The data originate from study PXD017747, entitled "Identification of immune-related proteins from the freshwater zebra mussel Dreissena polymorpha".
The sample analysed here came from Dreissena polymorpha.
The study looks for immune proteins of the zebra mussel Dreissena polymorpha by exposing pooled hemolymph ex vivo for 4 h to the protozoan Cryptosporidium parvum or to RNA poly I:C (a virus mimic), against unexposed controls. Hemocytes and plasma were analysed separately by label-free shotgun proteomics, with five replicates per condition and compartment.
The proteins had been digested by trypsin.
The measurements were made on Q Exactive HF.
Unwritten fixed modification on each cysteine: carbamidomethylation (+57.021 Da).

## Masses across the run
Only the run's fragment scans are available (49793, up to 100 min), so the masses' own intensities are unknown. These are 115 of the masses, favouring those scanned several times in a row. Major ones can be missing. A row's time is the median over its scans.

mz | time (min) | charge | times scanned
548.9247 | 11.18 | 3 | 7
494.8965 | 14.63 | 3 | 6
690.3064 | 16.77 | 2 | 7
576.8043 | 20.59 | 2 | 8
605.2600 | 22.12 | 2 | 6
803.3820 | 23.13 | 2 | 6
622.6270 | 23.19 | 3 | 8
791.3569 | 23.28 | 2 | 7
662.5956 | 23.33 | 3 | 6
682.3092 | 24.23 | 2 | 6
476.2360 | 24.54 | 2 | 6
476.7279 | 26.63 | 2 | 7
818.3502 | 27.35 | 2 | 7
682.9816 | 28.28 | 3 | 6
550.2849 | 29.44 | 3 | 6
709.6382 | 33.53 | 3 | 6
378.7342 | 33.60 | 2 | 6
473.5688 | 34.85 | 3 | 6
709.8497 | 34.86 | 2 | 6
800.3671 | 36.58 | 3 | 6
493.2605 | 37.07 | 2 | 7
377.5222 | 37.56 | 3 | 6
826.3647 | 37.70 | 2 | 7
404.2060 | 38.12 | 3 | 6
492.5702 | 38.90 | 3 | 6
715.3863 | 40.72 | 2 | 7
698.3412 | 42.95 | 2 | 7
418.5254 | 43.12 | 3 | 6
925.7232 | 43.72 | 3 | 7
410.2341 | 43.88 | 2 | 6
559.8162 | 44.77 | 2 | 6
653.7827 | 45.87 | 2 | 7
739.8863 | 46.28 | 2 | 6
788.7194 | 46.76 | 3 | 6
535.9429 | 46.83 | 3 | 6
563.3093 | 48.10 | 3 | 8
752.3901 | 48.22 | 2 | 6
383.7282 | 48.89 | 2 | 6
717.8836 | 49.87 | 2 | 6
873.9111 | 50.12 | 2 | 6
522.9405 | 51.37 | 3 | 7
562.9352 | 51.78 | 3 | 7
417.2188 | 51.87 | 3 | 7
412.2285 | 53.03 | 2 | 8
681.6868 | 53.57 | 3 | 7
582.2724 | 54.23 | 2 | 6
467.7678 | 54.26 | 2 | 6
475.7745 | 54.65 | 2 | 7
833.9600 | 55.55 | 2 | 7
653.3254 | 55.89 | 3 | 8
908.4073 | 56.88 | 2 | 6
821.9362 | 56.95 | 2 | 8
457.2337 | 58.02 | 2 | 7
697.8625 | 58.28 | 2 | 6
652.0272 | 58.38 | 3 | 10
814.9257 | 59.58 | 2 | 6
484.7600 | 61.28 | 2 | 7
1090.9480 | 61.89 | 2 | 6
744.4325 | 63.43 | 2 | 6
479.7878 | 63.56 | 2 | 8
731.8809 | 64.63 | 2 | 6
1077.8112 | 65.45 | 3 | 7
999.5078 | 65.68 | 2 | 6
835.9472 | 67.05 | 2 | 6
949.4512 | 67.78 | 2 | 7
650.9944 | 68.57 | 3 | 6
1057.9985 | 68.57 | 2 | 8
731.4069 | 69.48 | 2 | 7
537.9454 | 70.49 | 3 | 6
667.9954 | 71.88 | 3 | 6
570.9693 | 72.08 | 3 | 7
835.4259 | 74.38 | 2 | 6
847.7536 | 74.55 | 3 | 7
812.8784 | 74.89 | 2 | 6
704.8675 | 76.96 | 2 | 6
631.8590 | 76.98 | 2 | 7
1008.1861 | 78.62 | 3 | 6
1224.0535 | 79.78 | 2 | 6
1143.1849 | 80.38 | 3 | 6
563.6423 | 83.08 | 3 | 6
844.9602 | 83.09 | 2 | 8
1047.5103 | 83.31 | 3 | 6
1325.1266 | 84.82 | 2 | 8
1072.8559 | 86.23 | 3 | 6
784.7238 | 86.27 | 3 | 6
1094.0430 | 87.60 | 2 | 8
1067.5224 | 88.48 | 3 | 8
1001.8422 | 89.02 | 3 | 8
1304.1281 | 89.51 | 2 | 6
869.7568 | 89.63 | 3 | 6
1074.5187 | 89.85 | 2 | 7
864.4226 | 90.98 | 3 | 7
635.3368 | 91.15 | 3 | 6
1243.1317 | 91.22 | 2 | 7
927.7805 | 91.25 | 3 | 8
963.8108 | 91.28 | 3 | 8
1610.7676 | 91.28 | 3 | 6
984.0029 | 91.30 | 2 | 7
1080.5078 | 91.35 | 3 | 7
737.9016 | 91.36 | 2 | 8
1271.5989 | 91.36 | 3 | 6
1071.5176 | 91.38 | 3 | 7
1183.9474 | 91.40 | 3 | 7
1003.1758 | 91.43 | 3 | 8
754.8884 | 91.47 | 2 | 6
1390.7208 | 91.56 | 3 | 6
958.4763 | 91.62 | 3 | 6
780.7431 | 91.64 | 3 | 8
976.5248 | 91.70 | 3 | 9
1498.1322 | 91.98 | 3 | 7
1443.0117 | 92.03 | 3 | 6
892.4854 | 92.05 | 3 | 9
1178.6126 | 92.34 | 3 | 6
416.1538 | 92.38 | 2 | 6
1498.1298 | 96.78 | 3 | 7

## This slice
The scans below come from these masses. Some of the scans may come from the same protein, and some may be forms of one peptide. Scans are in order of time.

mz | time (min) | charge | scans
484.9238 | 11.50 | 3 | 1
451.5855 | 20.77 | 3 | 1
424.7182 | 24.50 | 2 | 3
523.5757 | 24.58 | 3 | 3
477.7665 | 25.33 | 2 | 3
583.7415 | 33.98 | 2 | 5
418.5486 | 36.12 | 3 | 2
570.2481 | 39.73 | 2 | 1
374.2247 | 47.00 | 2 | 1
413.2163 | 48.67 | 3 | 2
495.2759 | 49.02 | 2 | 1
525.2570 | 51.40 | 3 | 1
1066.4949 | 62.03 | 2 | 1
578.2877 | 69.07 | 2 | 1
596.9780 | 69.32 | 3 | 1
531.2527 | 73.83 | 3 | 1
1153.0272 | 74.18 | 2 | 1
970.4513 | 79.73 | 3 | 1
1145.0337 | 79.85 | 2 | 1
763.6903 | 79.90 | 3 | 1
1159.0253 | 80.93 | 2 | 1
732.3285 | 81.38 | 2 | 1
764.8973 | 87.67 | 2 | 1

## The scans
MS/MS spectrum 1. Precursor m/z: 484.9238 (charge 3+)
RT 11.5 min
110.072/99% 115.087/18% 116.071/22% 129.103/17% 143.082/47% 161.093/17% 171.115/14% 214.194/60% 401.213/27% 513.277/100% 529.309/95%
Fragment ions: b5 = 513.277, y4 = 529.309, y1-18 = 129.103, a2 = 161.093
Matches:
  TSRPAPQADPERK [0.60]

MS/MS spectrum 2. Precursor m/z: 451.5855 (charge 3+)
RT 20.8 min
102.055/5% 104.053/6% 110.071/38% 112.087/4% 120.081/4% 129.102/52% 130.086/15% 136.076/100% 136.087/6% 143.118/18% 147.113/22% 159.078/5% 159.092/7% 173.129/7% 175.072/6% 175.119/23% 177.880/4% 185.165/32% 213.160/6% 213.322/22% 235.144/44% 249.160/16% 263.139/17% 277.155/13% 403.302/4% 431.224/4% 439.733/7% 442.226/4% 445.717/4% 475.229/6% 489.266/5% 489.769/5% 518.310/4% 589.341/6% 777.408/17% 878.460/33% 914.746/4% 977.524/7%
Fragment ions: imm. Y = 136.076, y1-18 = 129.102, a2 = 235.144, y8 = 878.460, internal LV-28 = 185.165, y1 = 147.113, y7 = 777.408, b2 = 263.139, internal YL-28 = 249.160, y1-17 = 130.086, internal YL = 277.155, y9 = 977.524, y8(2+) = 439.733, internal LV = 213.160, internal TG = 159.078, y9(2+)+i = 489.769, y9(2+) = 489.266, y3 = 403.302
Matches:
  VYLVTGSDDKKK [0.99]

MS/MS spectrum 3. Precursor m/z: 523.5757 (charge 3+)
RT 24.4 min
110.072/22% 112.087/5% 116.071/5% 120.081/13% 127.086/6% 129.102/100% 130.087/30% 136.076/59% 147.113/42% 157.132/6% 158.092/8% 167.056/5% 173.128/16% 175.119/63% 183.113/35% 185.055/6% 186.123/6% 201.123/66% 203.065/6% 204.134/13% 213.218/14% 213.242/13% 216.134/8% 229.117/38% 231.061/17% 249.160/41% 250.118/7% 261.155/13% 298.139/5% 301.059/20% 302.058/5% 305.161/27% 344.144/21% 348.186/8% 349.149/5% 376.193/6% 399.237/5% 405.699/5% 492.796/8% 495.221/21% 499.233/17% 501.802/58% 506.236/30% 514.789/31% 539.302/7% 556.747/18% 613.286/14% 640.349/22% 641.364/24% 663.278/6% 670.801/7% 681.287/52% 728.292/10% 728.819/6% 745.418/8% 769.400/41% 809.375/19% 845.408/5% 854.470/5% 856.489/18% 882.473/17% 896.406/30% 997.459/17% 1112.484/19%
Fragment ions: none made
Matches: no reliable match

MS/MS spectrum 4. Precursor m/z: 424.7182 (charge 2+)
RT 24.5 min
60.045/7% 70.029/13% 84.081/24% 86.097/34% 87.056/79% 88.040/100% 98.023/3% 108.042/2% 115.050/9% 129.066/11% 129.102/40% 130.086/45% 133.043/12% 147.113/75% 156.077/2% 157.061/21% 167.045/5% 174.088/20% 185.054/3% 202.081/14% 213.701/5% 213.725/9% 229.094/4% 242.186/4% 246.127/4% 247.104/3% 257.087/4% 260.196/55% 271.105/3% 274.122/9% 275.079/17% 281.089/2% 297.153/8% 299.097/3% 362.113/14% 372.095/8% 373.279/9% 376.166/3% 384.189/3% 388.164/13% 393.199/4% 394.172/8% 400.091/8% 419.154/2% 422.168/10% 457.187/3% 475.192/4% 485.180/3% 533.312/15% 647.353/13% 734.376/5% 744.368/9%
Fragment ions: a1 = 87.056, y1 = 147.113, y2 = 260.196, y1-17 = 130.086, y1-18 = 129.102, imm. L/I = 86.097, imm. K-17 = 84.081, a2 = 174.088, internal NC = 275.079, y4 = 533.312, b2 = 202.081, internal SNC = 362.113, y5 = 647.353, internal NCI = 388.164, imm. C(cam) = 133.043, y3 = 373.279, internal CI = 274.122, imm. S = 60.045, y6 = 734.376, internal CI-28 = 246.127, y2-18 = 242.186, internal SNCI = 475.192, b3-17 = 299.097, b2-17 = 185.054
Matches:
  NSNCILK [0.99]

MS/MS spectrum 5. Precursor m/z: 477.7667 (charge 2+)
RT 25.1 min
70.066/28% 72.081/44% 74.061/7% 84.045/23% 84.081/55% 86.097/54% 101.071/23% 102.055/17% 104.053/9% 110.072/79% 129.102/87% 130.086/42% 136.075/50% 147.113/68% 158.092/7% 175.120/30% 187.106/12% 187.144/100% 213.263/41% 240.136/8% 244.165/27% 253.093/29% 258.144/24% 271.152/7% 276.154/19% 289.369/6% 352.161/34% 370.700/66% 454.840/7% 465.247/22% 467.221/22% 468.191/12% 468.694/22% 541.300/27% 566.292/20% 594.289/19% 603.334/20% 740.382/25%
Fragment ions: none made
Matches: no reliable match

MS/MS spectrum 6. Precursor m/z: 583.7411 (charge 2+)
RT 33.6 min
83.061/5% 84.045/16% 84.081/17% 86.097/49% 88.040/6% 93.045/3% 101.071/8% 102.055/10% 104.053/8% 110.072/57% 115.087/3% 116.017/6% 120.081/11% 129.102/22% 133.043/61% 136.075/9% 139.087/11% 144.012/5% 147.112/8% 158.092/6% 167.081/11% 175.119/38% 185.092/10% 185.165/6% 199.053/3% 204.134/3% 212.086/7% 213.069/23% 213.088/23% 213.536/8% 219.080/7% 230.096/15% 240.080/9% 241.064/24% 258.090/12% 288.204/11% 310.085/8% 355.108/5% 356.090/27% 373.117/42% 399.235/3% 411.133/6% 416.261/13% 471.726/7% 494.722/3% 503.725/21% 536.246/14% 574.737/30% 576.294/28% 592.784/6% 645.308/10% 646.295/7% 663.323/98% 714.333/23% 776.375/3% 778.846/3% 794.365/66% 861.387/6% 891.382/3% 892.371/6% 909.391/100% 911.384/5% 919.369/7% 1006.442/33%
Fragment ions: y7 = 909.391, y5 = 663.323, y6 = 794.365, a1 = 133.043, imm. L/I = 86.097, b3 = 373.117, y1 = 175.119, y8 = 1006.442, prec-18(2+) = 574.737, y4 = 576.294, internal PD = 213.088, y8(2+) = 503.725, imm. Q-17 = 84.045, a2 = 230.096, y3 = 416.261, b2 = 258.090, y2 = 288.204, y5-18 = 645.308, internal PD-28 = 185.092, b2-18 = 240.080, imm. M = 104.053, imm. Q = 101.071, internal MS = 219.080, y5-17 = 646.295, y7-17 = 892.371, y1-17 = 158.092, imm. D = 88.040, b3-18 = 355.108, y8-18(2+) = 494.722, y7-18 = 891.382, y3-17 = 399.235
Matches:
  CPDMSCQLR [0.99]

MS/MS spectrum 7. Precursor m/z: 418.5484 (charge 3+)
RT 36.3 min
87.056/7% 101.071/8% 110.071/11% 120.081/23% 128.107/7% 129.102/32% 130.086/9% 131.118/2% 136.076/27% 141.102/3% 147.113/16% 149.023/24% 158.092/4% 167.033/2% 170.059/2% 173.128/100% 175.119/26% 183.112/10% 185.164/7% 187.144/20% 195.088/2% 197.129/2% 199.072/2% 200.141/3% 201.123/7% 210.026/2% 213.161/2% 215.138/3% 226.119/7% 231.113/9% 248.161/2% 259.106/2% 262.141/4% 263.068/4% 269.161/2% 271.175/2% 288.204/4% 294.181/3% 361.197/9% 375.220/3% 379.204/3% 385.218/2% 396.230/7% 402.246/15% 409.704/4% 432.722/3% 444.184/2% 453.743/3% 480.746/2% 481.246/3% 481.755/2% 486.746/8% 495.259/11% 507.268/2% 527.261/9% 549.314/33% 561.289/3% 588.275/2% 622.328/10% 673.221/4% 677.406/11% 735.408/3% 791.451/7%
Fragment ions: a2 = 173.128, y4 = 549.314, y1 = 175.119, imm. F = 120.081, y3 = 402.246, y5 = 677.406, y8-64(2+) = 495.259, b2-18 = 183.112, y8(2+) = 527.261, y6 = 791.451, imm. N = 87.056, y6(2+) = 396.230, b2 = 201.123, internal M[Oxidation]D = 263.068, y2 = 288.204, y1-17 = 158.092, y7(2+) = 453.743, y2-17 = 271.175, y3-17 = 385.218
Matches:
  SIM[Oxidation]DNKFNIR [0.99]

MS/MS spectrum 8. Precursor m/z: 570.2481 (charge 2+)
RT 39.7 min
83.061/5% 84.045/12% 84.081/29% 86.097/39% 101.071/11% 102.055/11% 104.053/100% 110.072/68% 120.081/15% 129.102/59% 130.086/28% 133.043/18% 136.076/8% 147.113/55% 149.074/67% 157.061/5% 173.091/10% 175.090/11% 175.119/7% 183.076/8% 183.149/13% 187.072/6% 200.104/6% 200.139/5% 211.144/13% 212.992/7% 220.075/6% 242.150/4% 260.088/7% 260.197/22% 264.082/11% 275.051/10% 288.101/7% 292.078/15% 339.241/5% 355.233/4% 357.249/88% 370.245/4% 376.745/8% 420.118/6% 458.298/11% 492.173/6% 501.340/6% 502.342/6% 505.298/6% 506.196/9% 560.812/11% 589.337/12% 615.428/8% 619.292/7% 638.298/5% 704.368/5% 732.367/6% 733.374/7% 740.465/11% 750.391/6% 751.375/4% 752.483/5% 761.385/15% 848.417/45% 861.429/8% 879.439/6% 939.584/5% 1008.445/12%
Fragment ions: imm. M = 104.053, y3 = 357.249, y1-18 = 129.102, y1 = 147.113, y8 = 848.417, imm. L/I = 86.097, imm. K-17 = 84.081, y1-17 = 130.086, y2 = 260.197, imm. C(cam) = 133.043, y7 = 761.385, b2 = 292.078, internal PL = 211.144, internal PL-28 = 183.149, y9 = 1008.445, y5 = 589.337, y4 = 458.298, a2 = 264.082, internal SGD = 260.088, internal CSGD = 420.118, y3-18 = 339.241, y6 = 704.368
Matches:
  MCSGDMTPLK [0.99]

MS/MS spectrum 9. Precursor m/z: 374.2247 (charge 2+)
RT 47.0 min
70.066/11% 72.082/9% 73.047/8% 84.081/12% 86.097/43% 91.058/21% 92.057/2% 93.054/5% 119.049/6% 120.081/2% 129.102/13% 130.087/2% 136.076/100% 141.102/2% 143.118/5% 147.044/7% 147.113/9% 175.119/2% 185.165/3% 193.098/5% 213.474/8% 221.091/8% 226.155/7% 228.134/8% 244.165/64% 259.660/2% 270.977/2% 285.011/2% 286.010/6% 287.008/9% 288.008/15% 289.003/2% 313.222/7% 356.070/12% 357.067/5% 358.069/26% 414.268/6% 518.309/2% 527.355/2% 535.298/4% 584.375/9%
Fragment ions: imm. Y = 136.076, y2 = 244.165, imm. L/I = 86.097, y1-18 = 129.102, imm. K-17 = 84.081, imm. P = 70.066, y1 = 147.113, y6 = 584.375, b2 = 221.091, internal GLG = 228.134, y2-18 = 226.155, y4 = 414.268, a2 = 193.098, y1-17 = 130.087, y5 = 527.355
Matches:
  YGLGIPK [0.99]

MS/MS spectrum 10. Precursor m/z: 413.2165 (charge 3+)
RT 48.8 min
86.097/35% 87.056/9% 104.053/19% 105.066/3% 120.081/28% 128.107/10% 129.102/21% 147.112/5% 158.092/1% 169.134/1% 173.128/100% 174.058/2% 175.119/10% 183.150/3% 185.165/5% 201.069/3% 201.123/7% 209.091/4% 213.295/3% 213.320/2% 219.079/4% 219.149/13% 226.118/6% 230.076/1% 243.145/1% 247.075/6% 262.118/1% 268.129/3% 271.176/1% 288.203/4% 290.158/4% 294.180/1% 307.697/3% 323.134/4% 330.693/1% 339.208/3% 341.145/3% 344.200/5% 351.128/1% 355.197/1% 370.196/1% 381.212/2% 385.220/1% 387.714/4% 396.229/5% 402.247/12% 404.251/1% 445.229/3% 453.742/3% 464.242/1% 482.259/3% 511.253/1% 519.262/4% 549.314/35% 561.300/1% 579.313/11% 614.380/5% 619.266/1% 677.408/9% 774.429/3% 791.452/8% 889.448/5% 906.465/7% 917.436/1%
Relative to scan 7, the neutral mass is about 16.00 Da lighter. Recurring here: scan 7's y1, y2, y3, y4, y5, y6, y6(2+) and y7(2+). Moved by the same mass, divided by the ion's charge: scan 7's y8(2+) to 519.262.
Fragment ions: a2 = 173.128, imm. L/I = 86.097, y4 = 549.314, imm. F = 120.081, imm. M = 104.053, y3 = 402.247, y1 = 175.119, imm. N = 87.056, y5 = 677.408, y6 = 791.452, b2 = 201.123, internal MD = 247.075, y7-17 = 889.448, y6(2+) = 396.229, y2 = 288.203, y6-17(2+) = 387.714, internal MD-28 = 219.079, y8(2+) = 519.262, y7(2+) = 453.742, y6-17 = 774.429, y7-17(2+) = 445.229, y5(2+) = 339.208, y3-17 = 385.220, y1-17 = 158.092, y2-17 = 271.176, internal FN = 262.118, y5-17(2+) = 330.693, internal NK = 243.145, internal DN = 230.076
Matches:
  SIMDNKFNIR [0.99]

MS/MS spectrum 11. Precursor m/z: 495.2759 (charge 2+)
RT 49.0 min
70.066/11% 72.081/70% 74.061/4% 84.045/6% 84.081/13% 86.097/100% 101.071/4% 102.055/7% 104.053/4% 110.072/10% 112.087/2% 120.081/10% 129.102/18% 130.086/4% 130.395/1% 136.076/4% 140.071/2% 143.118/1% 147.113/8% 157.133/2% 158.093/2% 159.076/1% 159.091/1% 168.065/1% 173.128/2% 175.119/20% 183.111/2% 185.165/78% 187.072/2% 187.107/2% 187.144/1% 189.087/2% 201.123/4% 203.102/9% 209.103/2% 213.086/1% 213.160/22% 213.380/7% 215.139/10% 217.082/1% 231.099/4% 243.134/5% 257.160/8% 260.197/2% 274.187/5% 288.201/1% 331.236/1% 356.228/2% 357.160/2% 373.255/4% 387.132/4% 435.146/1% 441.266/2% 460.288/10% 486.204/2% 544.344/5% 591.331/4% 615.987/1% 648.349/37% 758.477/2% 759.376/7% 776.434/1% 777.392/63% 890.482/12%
Fragment ions: imm. L/I = 86.097, a2 = 185.165, imm. V = 72.081, y7 = 777.392, y6 = 648.349, b2 = 213.160, y1 = 175.119, y8 = 890.482, y4 = 460.288, internal LE-28 = 215.139, y2-17 = 257.160, y7-18 = 759.376, imm. E = 102.055, imm. E-18 = 84.045, y2 = 274.187, internal LE = 243.134, imm. M = 104.053, y3 = 373.255, y5 = 591.331, y1-17 = 158.093, internal SV = 187.107, y3-17 = 356.228, imm. R-17 = 112.087, internal EG = 187.072, internal EG-28 = 159.076
Matches:
  VLEGMSVVR [0.99]

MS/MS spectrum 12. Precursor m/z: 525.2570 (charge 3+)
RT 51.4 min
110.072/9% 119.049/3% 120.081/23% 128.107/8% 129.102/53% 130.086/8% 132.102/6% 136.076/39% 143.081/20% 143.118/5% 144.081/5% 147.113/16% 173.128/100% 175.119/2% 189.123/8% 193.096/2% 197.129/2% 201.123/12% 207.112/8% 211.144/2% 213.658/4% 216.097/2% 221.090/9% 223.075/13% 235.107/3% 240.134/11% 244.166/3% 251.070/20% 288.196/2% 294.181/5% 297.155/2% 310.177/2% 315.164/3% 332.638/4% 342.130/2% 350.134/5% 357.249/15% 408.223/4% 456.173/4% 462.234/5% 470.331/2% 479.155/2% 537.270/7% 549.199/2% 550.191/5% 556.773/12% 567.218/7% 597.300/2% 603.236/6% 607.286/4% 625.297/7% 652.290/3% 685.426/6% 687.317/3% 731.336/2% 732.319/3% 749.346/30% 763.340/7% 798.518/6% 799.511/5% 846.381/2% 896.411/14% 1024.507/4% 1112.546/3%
Fragment ions: a2 = 173.128, y1-18 = 129.102, imm. Y = 136.076, y6 = 749.346, imm. F = 120.081, y1 = 147.113, y7 = 896.411, b2 = 201.123, internal YG = 221.090, y1-17 = 130.086, y4 = 537.270, internal PDENF = 603.236, y2 = 294.181, internal GEKF = 462.234, internal YGE = 350.134, internal PDEN = 456.173, y3 = 408.223, y8 = 1024.507, y11(2+) = 687.317, y6-17 = 732.319, y5 = 652.290, internal GEK = 315.164, internal YG-28 = 193.096, internal GEK-18 = 297.155, internal PDE = 342.130, y6-18 = 731.336
Matches:
  SIYGEKFPDENFK [0.99]

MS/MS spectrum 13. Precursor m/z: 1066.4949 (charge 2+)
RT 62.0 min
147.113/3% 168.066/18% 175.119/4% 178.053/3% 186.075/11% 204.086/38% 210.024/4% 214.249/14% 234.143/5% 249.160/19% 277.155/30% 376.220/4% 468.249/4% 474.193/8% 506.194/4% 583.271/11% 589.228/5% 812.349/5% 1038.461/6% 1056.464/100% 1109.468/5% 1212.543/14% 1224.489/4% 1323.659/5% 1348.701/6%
Fragment ions: y9 = 1056.464, b2 = 277.155, a2 = 249.160, y11 = 1212.543, y5 = 583.271, y9-18 = 1038.461, y7 = 812.349, y2 = 234.143, internal PFNDD = 589.228, y4 = 468.249, b3 = 376.220, y1 = 147.113
Matches:
  YLVASGSNQGVPFNDDYASK [0.90]

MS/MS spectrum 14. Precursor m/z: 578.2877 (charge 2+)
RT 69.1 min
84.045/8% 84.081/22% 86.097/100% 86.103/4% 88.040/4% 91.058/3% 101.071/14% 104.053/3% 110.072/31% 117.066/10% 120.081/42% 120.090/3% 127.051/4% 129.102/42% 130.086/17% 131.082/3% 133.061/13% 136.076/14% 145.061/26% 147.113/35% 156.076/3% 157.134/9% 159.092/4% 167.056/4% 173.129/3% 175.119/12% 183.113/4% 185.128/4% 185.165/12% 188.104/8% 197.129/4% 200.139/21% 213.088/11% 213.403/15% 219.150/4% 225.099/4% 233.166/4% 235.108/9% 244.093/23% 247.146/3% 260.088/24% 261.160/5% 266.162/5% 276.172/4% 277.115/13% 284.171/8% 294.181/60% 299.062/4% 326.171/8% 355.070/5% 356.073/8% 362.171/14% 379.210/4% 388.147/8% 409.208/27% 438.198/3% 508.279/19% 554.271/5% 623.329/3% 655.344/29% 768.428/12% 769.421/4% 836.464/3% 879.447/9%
Fragment ions: imm. L/I = 86.097, y2 = 294.181, y1-18 = 129.102, imm. F = 120.081, y1 = 147.113, y5 = 655.344, y3 = 409.208, b2 = 145.061, b3 = 260.088, internal DQ = 244.093, imm. K-17 = 84.081, y4 = 508.279, y1-17 = 130.086, internal FVD = 362.171, imm. Q = 101.071, y6 = 768.428, a2 = 117.066, imm. Q-17 = 84.045, b4 = 388.147, internal LF = 261.160, internal FV-28 = 219.150, imm. D = 88.040, y2-18 = 276.172, b2-18 = 127.051, internal LF-28 = 233.166, internal FV = 247.146
Matches:
  SGDQLFVDFK [0.99]

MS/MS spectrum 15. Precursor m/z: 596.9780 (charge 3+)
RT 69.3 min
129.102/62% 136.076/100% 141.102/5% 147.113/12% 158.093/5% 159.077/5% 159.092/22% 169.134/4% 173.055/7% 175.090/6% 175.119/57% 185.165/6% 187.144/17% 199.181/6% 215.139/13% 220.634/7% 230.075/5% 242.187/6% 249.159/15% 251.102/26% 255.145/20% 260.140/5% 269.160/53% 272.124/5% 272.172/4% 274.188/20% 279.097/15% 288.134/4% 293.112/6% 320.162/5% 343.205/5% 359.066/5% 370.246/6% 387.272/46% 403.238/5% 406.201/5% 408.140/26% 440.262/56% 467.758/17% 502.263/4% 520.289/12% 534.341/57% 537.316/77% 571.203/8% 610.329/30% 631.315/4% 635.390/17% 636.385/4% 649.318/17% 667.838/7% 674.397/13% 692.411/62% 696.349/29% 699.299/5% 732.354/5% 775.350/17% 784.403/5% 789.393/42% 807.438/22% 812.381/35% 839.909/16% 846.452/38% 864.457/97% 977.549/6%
Fragment ions: imm. Y = 136.076, y8 = 864.457, y6 = 692.411, y1 = 175.119, y4 = 534.341, y3 = 387.272, y8-18 = 846.452, b6 = 812.381, internal DYE = 408.140, internal DY-28 = 251.102, y7 = 807.438, y2 = 274.188, y5 = 635.390, b5 = 649.318, internal DY = 279.097, y6-18 = 674.397, internal DYEY = 571.203, internal GD = 173.055, y9 = 977.549, y3-17 = 370.246, internal YE = 293.112, b2 = 242.187, internal GT = 159.077, y1-17 = 158.093, internal EYL = 406.201, b5-18 = 631.315, b4-18 = 502.263
Matches:
  LKDYEYLGDGTFLVR [0.99]

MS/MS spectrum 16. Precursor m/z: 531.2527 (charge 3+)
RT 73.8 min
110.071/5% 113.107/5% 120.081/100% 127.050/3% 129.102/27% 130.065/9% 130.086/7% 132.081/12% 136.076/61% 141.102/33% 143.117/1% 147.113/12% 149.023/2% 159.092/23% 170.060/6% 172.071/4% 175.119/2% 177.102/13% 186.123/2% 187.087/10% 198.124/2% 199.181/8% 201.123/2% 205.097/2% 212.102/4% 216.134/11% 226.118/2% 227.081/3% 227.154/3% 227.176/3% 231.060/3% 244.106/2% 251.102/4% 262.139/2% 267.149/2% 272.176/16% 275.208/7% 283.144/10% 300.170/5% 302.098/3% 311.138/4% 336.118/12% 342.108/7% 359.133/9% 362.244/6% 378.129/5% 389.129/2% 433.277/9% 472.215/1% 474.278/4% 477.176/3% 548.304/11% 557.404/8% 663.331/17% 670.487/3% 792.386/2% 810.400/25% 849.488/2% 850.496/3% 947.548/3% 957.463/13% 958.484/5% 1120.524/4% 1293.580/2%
Fragment ions: imm. F = 120.081, imm. Y = 136.076, y1-18 = 129.102, y7 = 810.400, imm. W = 159.092, y6 = 663.331, a2 = 272.176, y8 = 957.463, internal GDY = 336.118, y1 = 147.113, internal SK = 216.134, y5 = 548.304, internal YF-28 = 283.144, y4 = 433.277, internal WGD = 359.133, y1-17 = 130.086, y2 = 275.208, internal FDD = 378.129, b2 = 300.170, y9 = 1120.524, internal YF = 311.138, internal DDA = 302.098, internal DD = 231.060, internal DDAS = 389.129, internal WG = 244.106, y7-18 = 792.386, internal SK-18 = 198.124, b4 = 472.215
Matches:
  LWGDYFFDDASKK [0.95]

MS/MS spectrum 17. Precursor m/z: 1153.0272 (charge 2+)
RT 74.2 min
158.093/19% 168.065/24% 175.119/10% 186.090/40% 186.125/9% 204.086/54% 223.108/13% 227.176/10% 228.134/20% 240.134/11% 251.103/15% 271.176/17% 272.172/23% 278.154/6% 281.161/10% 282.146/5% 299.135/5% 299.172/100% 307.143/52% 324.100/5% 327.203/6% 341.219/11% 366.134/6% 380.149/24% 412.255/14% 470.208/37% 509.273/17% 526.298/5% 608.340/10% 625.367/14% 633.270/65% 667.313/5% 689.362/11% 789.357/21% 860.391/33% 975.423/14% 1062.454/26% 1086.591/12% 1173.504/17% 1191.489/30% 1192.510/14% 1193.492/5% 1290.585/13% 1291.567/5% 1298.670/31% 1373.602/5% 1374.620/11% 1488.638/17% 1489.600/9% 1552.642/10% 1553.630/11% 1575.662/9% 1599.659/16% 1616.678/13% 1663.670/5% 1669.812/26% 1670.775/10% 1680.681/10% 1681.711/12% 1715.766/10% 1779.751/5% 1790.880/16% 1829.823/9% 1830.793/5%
Fragment ions: b3 = 299.172, y4 = 633.270, y2 = 307.143, b2 = 186.090, y3 = 470.208, y7 = 860.391, y10 = 1191.489, y9 = 1062.454, y6 = 789.357, internal LN = 228.134, a2 = 158.093, a3 = 271.176, b5-17 = 509.273, y13-64 = 1488.638, b6 = 625.367, b4 = 412.255, y8 = 975.423, y14-64 = 1616.678, internal ILN = 341.219, b6-17 = 608.340, b3-18 = 281.161, y15-64 = 1715.766, internal IL = 227.176, y13 = 1552.642, y14 = 1680.681, internal LNV = 327.203, y12-64 = 1373.602, b3-17 = 282.146, y14-17 = 1663.670, b5 = 526.298, internal YC = 324.100, y15 = 1779.751
Matches:
  NAILNVQDM[Oxidation]VESDAGVYYCK [0.99]

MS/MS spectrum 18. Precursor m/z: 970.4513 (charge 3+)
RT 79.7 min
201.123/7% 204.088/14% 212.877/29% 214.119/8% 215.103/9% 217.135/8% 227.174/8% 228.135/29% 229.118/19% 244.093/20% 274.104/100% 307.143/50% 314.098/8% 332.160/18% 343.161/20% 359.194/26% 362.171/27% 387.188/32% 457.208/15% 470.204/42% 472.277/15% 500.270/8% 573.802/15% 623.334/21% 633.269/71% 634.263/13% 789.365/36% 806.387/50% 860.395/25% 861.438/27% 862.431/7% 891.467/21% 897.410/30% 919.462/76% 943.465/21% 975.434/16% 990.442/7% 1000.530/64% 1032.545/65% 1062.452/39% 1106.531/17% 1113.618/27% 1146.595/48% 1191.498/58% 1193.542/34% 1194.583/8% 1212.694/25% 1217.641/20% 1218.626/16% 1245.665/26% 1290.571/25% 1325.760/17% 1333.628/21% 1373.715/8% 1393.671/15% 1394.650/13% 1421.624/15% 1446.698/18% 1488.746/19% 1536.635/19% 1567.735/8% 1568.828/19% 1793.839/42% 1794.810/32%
Compared with scan 17, this peptide measures about 604.29 Da heavier. Shared peaks include scan 17's y2, y3, y4, y6, y7, y8, y9 and y10.
Fragment ions: internal SDA = 274.104, b8 = 919.462, y4 = 633.269, b9 = 1032.545, y10 = 1191.498, y2 = 307.143, b7 = 806.387, b10 = 1146.595, y3 = 470.204, y9 = 1062.452, y6 = 789.365, internal LN = 228.135, b11 = 1245.665, y11 = 1290.571, y7 = 860.395, b11(2+) = 623.334, a8 = 891.467, internal VQD = 343.161, internal QD = 244.093, b13 = 1488.746, internal VE = 229.118, y13 = 1536.635, b3-18 = 332.160, y8 = 975.434, internal NVQD = 457.208, b10(2+) = 573.802, y12 = 1421.624, b12 = 1373.715, internal IL = 227.174, internal NV = 214.119, internal VE-28 = 201.123
Matches:
  TTFDRNAILNVQDMVESDAGVYYCK [0.99]

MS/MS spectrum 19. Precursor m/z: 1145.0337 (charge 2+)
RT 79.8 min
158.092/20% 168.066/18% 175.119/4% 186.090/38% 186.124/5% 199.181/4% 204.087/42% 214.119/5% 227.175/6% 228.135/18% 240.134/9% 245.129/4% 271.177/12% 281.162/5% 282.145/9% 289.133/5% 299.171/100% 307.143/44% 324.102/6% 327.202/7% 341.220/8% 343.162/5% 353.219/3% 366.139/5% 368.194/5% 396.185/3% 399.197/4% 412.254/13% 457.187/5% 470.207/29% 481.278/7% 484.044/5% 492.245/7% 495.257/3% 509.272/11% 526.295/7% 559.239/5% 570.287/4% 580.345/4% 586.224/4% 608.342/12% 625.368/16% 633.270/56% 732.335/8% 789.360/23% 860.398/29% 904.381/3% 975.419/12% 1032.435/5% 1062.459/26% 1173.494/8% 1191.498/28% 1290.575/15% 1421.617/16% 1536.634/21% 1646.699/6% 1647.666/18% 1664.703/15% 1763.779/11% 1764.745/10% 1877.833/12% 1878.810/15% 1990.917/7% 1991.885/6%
Against scan 17, this peptide measures about 15.99 Da lighter. The peaks in common include scan 17's y2, y3, y4, y6, y7, y8, y9 and y10. Shifted by that mass: that scan's y13 to 1536.634, y14 to 1664.703, y15 to 1763.779.
Fragment ions: b3 = 299.171, y4 = 633.270, y2 = 307.143, b2 = 186.090, y7 = 860.398, y3 = 470.207, y10 = 1191.498, y9 = 1062.459, y6 = 789.360, y13 = 1536.634, a2 = 158.092, internal LN = 228.135, y14-17 = 1647.666, y12 = 1421.617, b6 = 625.368, y14 = 1664.703, y11 = 1290.575, b4 = 412.254, y16 = 1877.833, b6-17 = 608.342, a3 = 271.177, y8 = 975.419, y15 = 1763.779, b5-17 = 509.272, b3-17 = 282.145, y10-18 = 1173.494, y5 = 732.335, internal ILN = 341.220, y17 = 1990.917, internal LNV = 327.202, b5 = 526.295, y14-18 = 1646.699, internal YC = 324.102, internal IL = 227.175, b3-18 = 281.162, internal NV-28 = 186.124, y2-18 = 289.133, internal NV = 214.119, internal VQD = 343.162, internal IL-28 = 199.181
Matches:
  NAILNVQDMVESDAGVYYCK [0.99]

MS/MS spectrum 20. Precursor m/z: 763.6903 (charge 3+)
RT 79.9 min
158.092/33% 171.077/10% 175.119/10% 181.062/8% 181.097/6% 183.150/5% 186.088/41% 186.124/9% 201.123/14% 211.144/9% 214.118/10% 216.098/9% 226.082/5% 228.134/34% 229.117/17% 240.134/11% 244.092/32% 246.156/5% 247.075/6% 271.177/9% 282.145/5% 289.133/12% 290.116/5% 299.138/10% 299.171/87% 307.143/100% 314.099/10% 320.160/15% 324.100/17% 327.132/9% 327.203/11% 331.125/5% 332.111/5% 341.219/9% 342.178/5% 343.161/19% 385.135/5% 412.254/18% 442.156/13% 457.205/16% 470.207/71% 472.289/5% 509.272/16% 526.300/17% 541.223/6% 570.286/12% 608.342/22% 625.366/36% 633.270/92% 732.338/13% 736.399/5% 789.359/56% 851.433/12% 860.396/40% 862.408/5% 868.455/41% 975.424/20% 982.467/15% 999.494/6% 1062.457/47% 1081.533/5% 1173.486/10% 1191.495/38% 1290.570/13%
The same neutral mass as scan 19, at another charge and at about the same time. Recurring here: scan 19's y4, y5, y6, y7, y8, y9, y10 and y11.
Fragment ions: y2 = 307.143, y4 = 633.270, b3 = 299.171, y3 = 470.207, y6 = 789.359, y9 = 1062.457, b2 = 186.088, b8 = 868.455, y7 = 860.396, y10 = 1191.495, b6 = 625.366, internal LN = 228.134, a2 = 158.092, internal QD = 244.092, b6-17 = 608.342, y8 = 975.424, internal VQD = 343.161, b4 = 412.254, internal YC = 324.100, b5 = 526.300, internal VE = 229.117, internal NVQD = 457.205, b5-17 = 509.272, b9-17 = 982.467, internal GVY = 320.160, internal VE-28 = 201.123, y11 = 1290.570, y5 = 732.338, b8-17 = 851.433, y2-18 = 289.133, internal LNV = 327.203, y10-18 = 1173.486, internal YY-28 = 299.138, internal NV = 214.118, internal ESD-18 = 314.099, internal YY = 327.132, internal NV-28 = 186.124, internal QD-28 = 216.098, a3 = 271.177, internal ILN = 341.219, b9 = 999.494, internal DM = 247.075, b3-17 = 282.145, y2-17 = 290.116, b7-17 = 736.399, internal SDAG = 331.125, internal ESD = 332.111, b10-17 = 1081.533, internal NVQ = 342.178
Matches:
  NAILNVQDMVESDAGVYYCK [0.99]

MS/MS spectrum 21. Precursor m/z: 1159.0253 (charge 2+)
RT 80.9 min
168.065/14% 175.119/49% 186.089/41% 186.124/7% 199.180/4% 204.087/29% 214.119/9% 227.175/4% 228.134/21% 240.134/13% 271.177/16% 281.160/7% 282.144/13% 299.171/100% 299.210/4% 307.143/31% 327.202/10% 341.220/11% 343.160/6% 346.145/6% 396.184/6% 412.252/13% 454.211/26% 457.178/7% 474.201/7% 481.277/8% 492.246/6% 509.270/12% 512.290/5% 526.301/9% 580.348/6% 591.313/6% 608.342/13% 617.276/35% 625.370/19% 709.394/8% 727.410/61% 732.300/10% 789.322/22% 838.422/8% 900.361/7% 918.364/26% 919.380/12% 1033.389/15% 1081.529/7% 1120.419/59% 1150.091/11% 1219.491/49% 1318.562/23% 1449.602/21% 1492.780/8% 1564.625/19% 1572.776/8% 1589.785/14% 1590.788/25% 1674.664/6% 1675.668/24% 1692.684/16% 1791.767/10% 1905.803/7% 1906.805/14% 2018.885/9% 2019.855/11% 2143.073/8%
Relative to scan 19, the neutral mass is about 27.98 Da heavier. The peaks in common include that scan's b2, b3, b4, b5, b6 and y2. Moved by the same mass: that scan's y10 to 1219.491, y11 to 1318.562, y12 to 1449.602, y13 to 1564.625, y14 to 1692.684.
Fragment ions: b3 = 299.171, y10 = 1219.491, b2 = 186.089, y2 = 307.143, y14-17 = 1675.668, y11 = 1318.562, internal LN = 228.134, y12 = 1449.602, b6 = 625.370, y13 = 1564.625, y14 = 1692.684, a3 = 271.177, y16+i = 1906.805, b6-17 = 608.342, b3-17 = 282.144, b4 = 412.252, b5-17 = 509.270, internal ILN = 341.220, internal LNV = 327.202, y15 = 1791.767, b5 = 526.301, internal NV = 214.119, y17 = 2018.885, y16 = 1905.803, internal NV-28 = 186.124, internal VQDM = 474.201, b10-17 = 1081.529, b3-18 = 281.160, y14-18 = 1674.664, internal VQD = 343.160, internal DMV = 346.145, internal IL-28 = 199.180, internal IL = 227.175
Matches:
  NAILNVQDMVES[Formyl]DAGVYYCK [0.80]

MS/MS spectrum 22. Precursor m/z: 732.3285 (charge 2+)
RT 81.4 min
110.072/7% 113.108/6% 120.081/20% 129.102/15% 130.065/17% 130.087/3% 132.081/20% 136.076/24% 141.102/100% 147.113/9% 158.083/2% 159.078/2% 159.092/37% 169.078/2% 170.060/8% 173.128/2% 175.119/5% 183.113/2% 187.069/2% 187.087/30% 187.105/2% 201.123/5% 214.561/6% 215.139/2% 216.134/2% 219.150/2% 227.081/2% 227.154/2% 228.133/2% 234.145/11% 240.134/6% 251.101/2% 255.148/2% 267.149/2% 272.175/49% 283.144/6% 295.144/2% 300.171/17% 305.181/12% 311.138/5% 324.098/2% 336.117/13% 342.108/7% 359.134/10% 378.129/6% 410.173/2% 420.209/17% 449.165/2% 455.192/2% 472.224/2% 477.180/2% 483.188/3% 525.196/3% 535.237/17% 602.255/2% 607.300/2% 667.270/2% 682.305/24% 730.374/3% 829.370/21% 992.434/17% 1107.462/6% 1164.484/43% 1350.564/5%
Against scan 16, the neutral mass is about 128.09 Da lighter. Shared peaks include that scan's b2, b4 and y1. Shifted by that mass: scan 16's y4 to 305.181 (y3 here), y5 to 420.209 (y4 here), y6 to 535.237 (y5 here), y7 to 682.305 (y6 here), y8 to 829.370 (y7 here).
Fragment ions: a2 = 272.175, y10 = 1164.484, imm. W = 159.092, y6 = 682.305, imm. Y = 136.076, y7 = 829.370, imm. F = 120.081, b2 = 300.171, y5 = 535.237, y4 = 420.209, y8 = 992.434, y1-18 = 129.102, internal GDY = 336.117, y3 = 305.181, y2 = 234.145, internal WGD = 359.134, y1 = 147.113, internal YF-28 = 283.144, y9 = 1107.462, internal FDD = 378.129, y11 = 1350.564, internal YF = 311.138, y1-17 = 130.087, internal FFDD = 525.196, internal GDYF = 483.188, internal FDDA = 449.165, y11-17(2+) = 667.270, internal FFD = 410.173, internal FF = 295.144, internal FF-28 = 267.149, internal DA = 187.069, y2-18 = 216.134, internal AS = 159.078, b4 = 472.224
Matches:
  LWGDYFFDDASK [0.99]

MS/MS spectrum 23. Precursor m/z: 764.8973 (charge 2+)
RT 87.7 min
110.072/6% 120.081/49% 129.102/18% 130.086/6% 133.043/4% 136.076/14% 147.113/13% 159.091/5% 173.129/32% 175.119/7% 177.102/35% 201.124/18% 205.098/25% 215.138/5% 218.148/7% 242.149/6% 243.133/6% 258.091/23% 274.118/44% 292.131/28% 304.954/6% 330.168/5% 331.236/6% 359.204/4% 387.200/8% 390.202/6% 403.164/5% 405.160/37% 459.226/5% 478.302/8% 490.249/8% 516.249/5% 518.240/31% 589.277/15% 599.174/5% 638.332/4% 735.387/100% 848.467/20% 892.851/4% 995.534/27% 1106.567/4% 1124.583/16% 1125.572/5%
Fragment ions: y6 = 735.387, imm. F = 120.081, b3-18 = 274.118, internal PCF = 405.160, a2 = 177.102, internal FLPC = 518.240, b3 = 292.131, y8 = 995.534, b2 = 205.098, internal PC = 258.091, y7 = 848.467, y1-18 = 129.102, y2-17 = 201.124, y9 = 1124.583, internal PCFLA = 589.277, y1 = 147.113, b4-18 = 387.200, y4 = 478.302, y2 = 218.148, internal IEF = 390.202, internal IE = 243.133, y1-17 = 130.086, y3 = 331.236, internal IE-28 = 215.138, internal SIE = 330.168, b5-18 = 516.249, y9-18 = 1106.567, y5 = 638.332, imm. C(cam) = 133.043
Matches:
  GFSIEFLPCFLAK [0.99]

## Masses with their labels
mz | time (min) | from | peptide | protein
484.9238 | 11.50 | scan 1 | TSRPAPQADPERK (uncertain) | non-specific serine/threonine protein kinase (A0A9D4K0U8), if the peptide is right
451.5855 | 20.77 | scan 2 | VYLVTGSDDKKK | non-specific serine/threonine protein kinase (A0A9D4K0U8)
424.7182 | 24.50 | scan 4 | NSNCILK | Ig-like domain-containing protein (A0A9D4GV61)
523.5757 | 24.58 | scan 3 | not assigned | -
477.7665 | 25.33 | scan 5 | not assigned | -
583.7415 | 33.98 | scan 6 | CPDMSCQLR | Ig-like domain-containing protein (A0A9D4GV61)
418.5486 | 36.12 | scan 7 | SIM[Oxidation]DNKFNIR | Tr-type G domain-containing protein (A0A9D4K7C8)
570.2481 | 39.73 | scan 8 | MCSGDMTPLK | Tr-type G domain-containing protein (A0A9D4K7C8)
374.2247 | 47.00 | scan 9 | YGLGIPK | Uncharacterized protein (A0A9D4HWH5)
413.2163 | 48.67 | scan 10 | SIMDNKFNIR | Tr-type G domain-containing protein (A0A9D4K7C8)
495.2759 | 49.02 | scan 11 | VLEGMSVVR | Peptidyl-prolyl cis-trans isomerase (A0A9D4QN57)
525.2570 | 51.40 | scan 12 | SIYGEKFPDENFK | Peptidyl-prolyl cis-trans isomerase (A0A9D4QN57)
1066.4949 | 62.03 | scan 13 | YLVASGSNQGVPFNDDYASK | Uncharacterized protein (A0A9D4HWH5)
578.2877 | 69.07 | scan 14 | SGDQLFVDFK | Ankyrin (A0A9D4RI74)
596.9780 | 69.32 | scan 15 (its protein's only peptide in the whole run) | LKDYEYLGDGTFLVR | phosphoinositide phospholipase C (A0A9D4E664) (rests on one peptide)
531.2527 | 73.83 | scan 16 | LWGDYFFDDASKK | Tr-type G domain-containing protein (A0A9D4K7C8)
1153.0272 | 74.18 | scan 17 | NAILNVQDM[Oxidation]VESDAGVYYCK | Ig-like domain-containing protein (A0A9D4GV61)
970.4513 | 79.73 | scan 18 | TTFDRNAILNVQDMVESDAGVYYCK | Ig-like domain-containing protein (A0A9D4GV61)
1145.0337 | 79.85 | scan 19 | NAILNVQDMVESDAGVYYCK | Ig-like domain-containing protein (A0A9D4GV61)
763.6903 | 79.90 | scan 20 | NAILNVQDMVESDAGVYYCK | Ig-like domain-containing protein (A0A9D4GV61)
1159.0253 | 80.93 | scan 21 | NAILNVQDMVES[Formyl]DAGVYYCK (uncertain) | Ig-like domain-containing protein (A0A9D4GV61), if the peptide is right
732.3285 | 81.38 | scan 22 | LWGDYFFDDASK | Tr-type G domain-containing protein (A0A9D4K7C8)
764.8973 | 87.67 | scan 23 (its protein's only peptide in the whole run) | GFSIEFLPCFLAK | Endonuclease/exonuclease/phosphatase domain-containing protein (A0A9D4KIN0) (rests on one peptide)

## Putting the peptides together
- Scans 4, 6, 17, 18, 19 and 20: 4 peptides of Ig-like domain-containing protein (DPMN_123810, A0A9D4GV61). These scans cover residues 95-119, 438-444 and 477-485 of its 488 residues. Scan 21 may belong here too.
- Scans 7, 8, 10, 16 and 22: 4 peptides of Tr-type G domain-containing protein (DPMN_107685, A0A9D4K7C8). These scans cover residues 11-20, 249-261 and 265-274 of its 689 residues.
- Scans 9 and 13: 2 peptides of Uncharacterized protein (DPMN_044458, A0A9D4HWH5). These scans cover residues 33-52 and 252-258 of its 793 residues.
- Scans 11 and 12: 2 peptides of Peptidyl-prolyl cis-trans isomerase (DPMN_109591, A0A9D4QN57). These scans cover residues 107-119 and 162-170 of its 210 residues.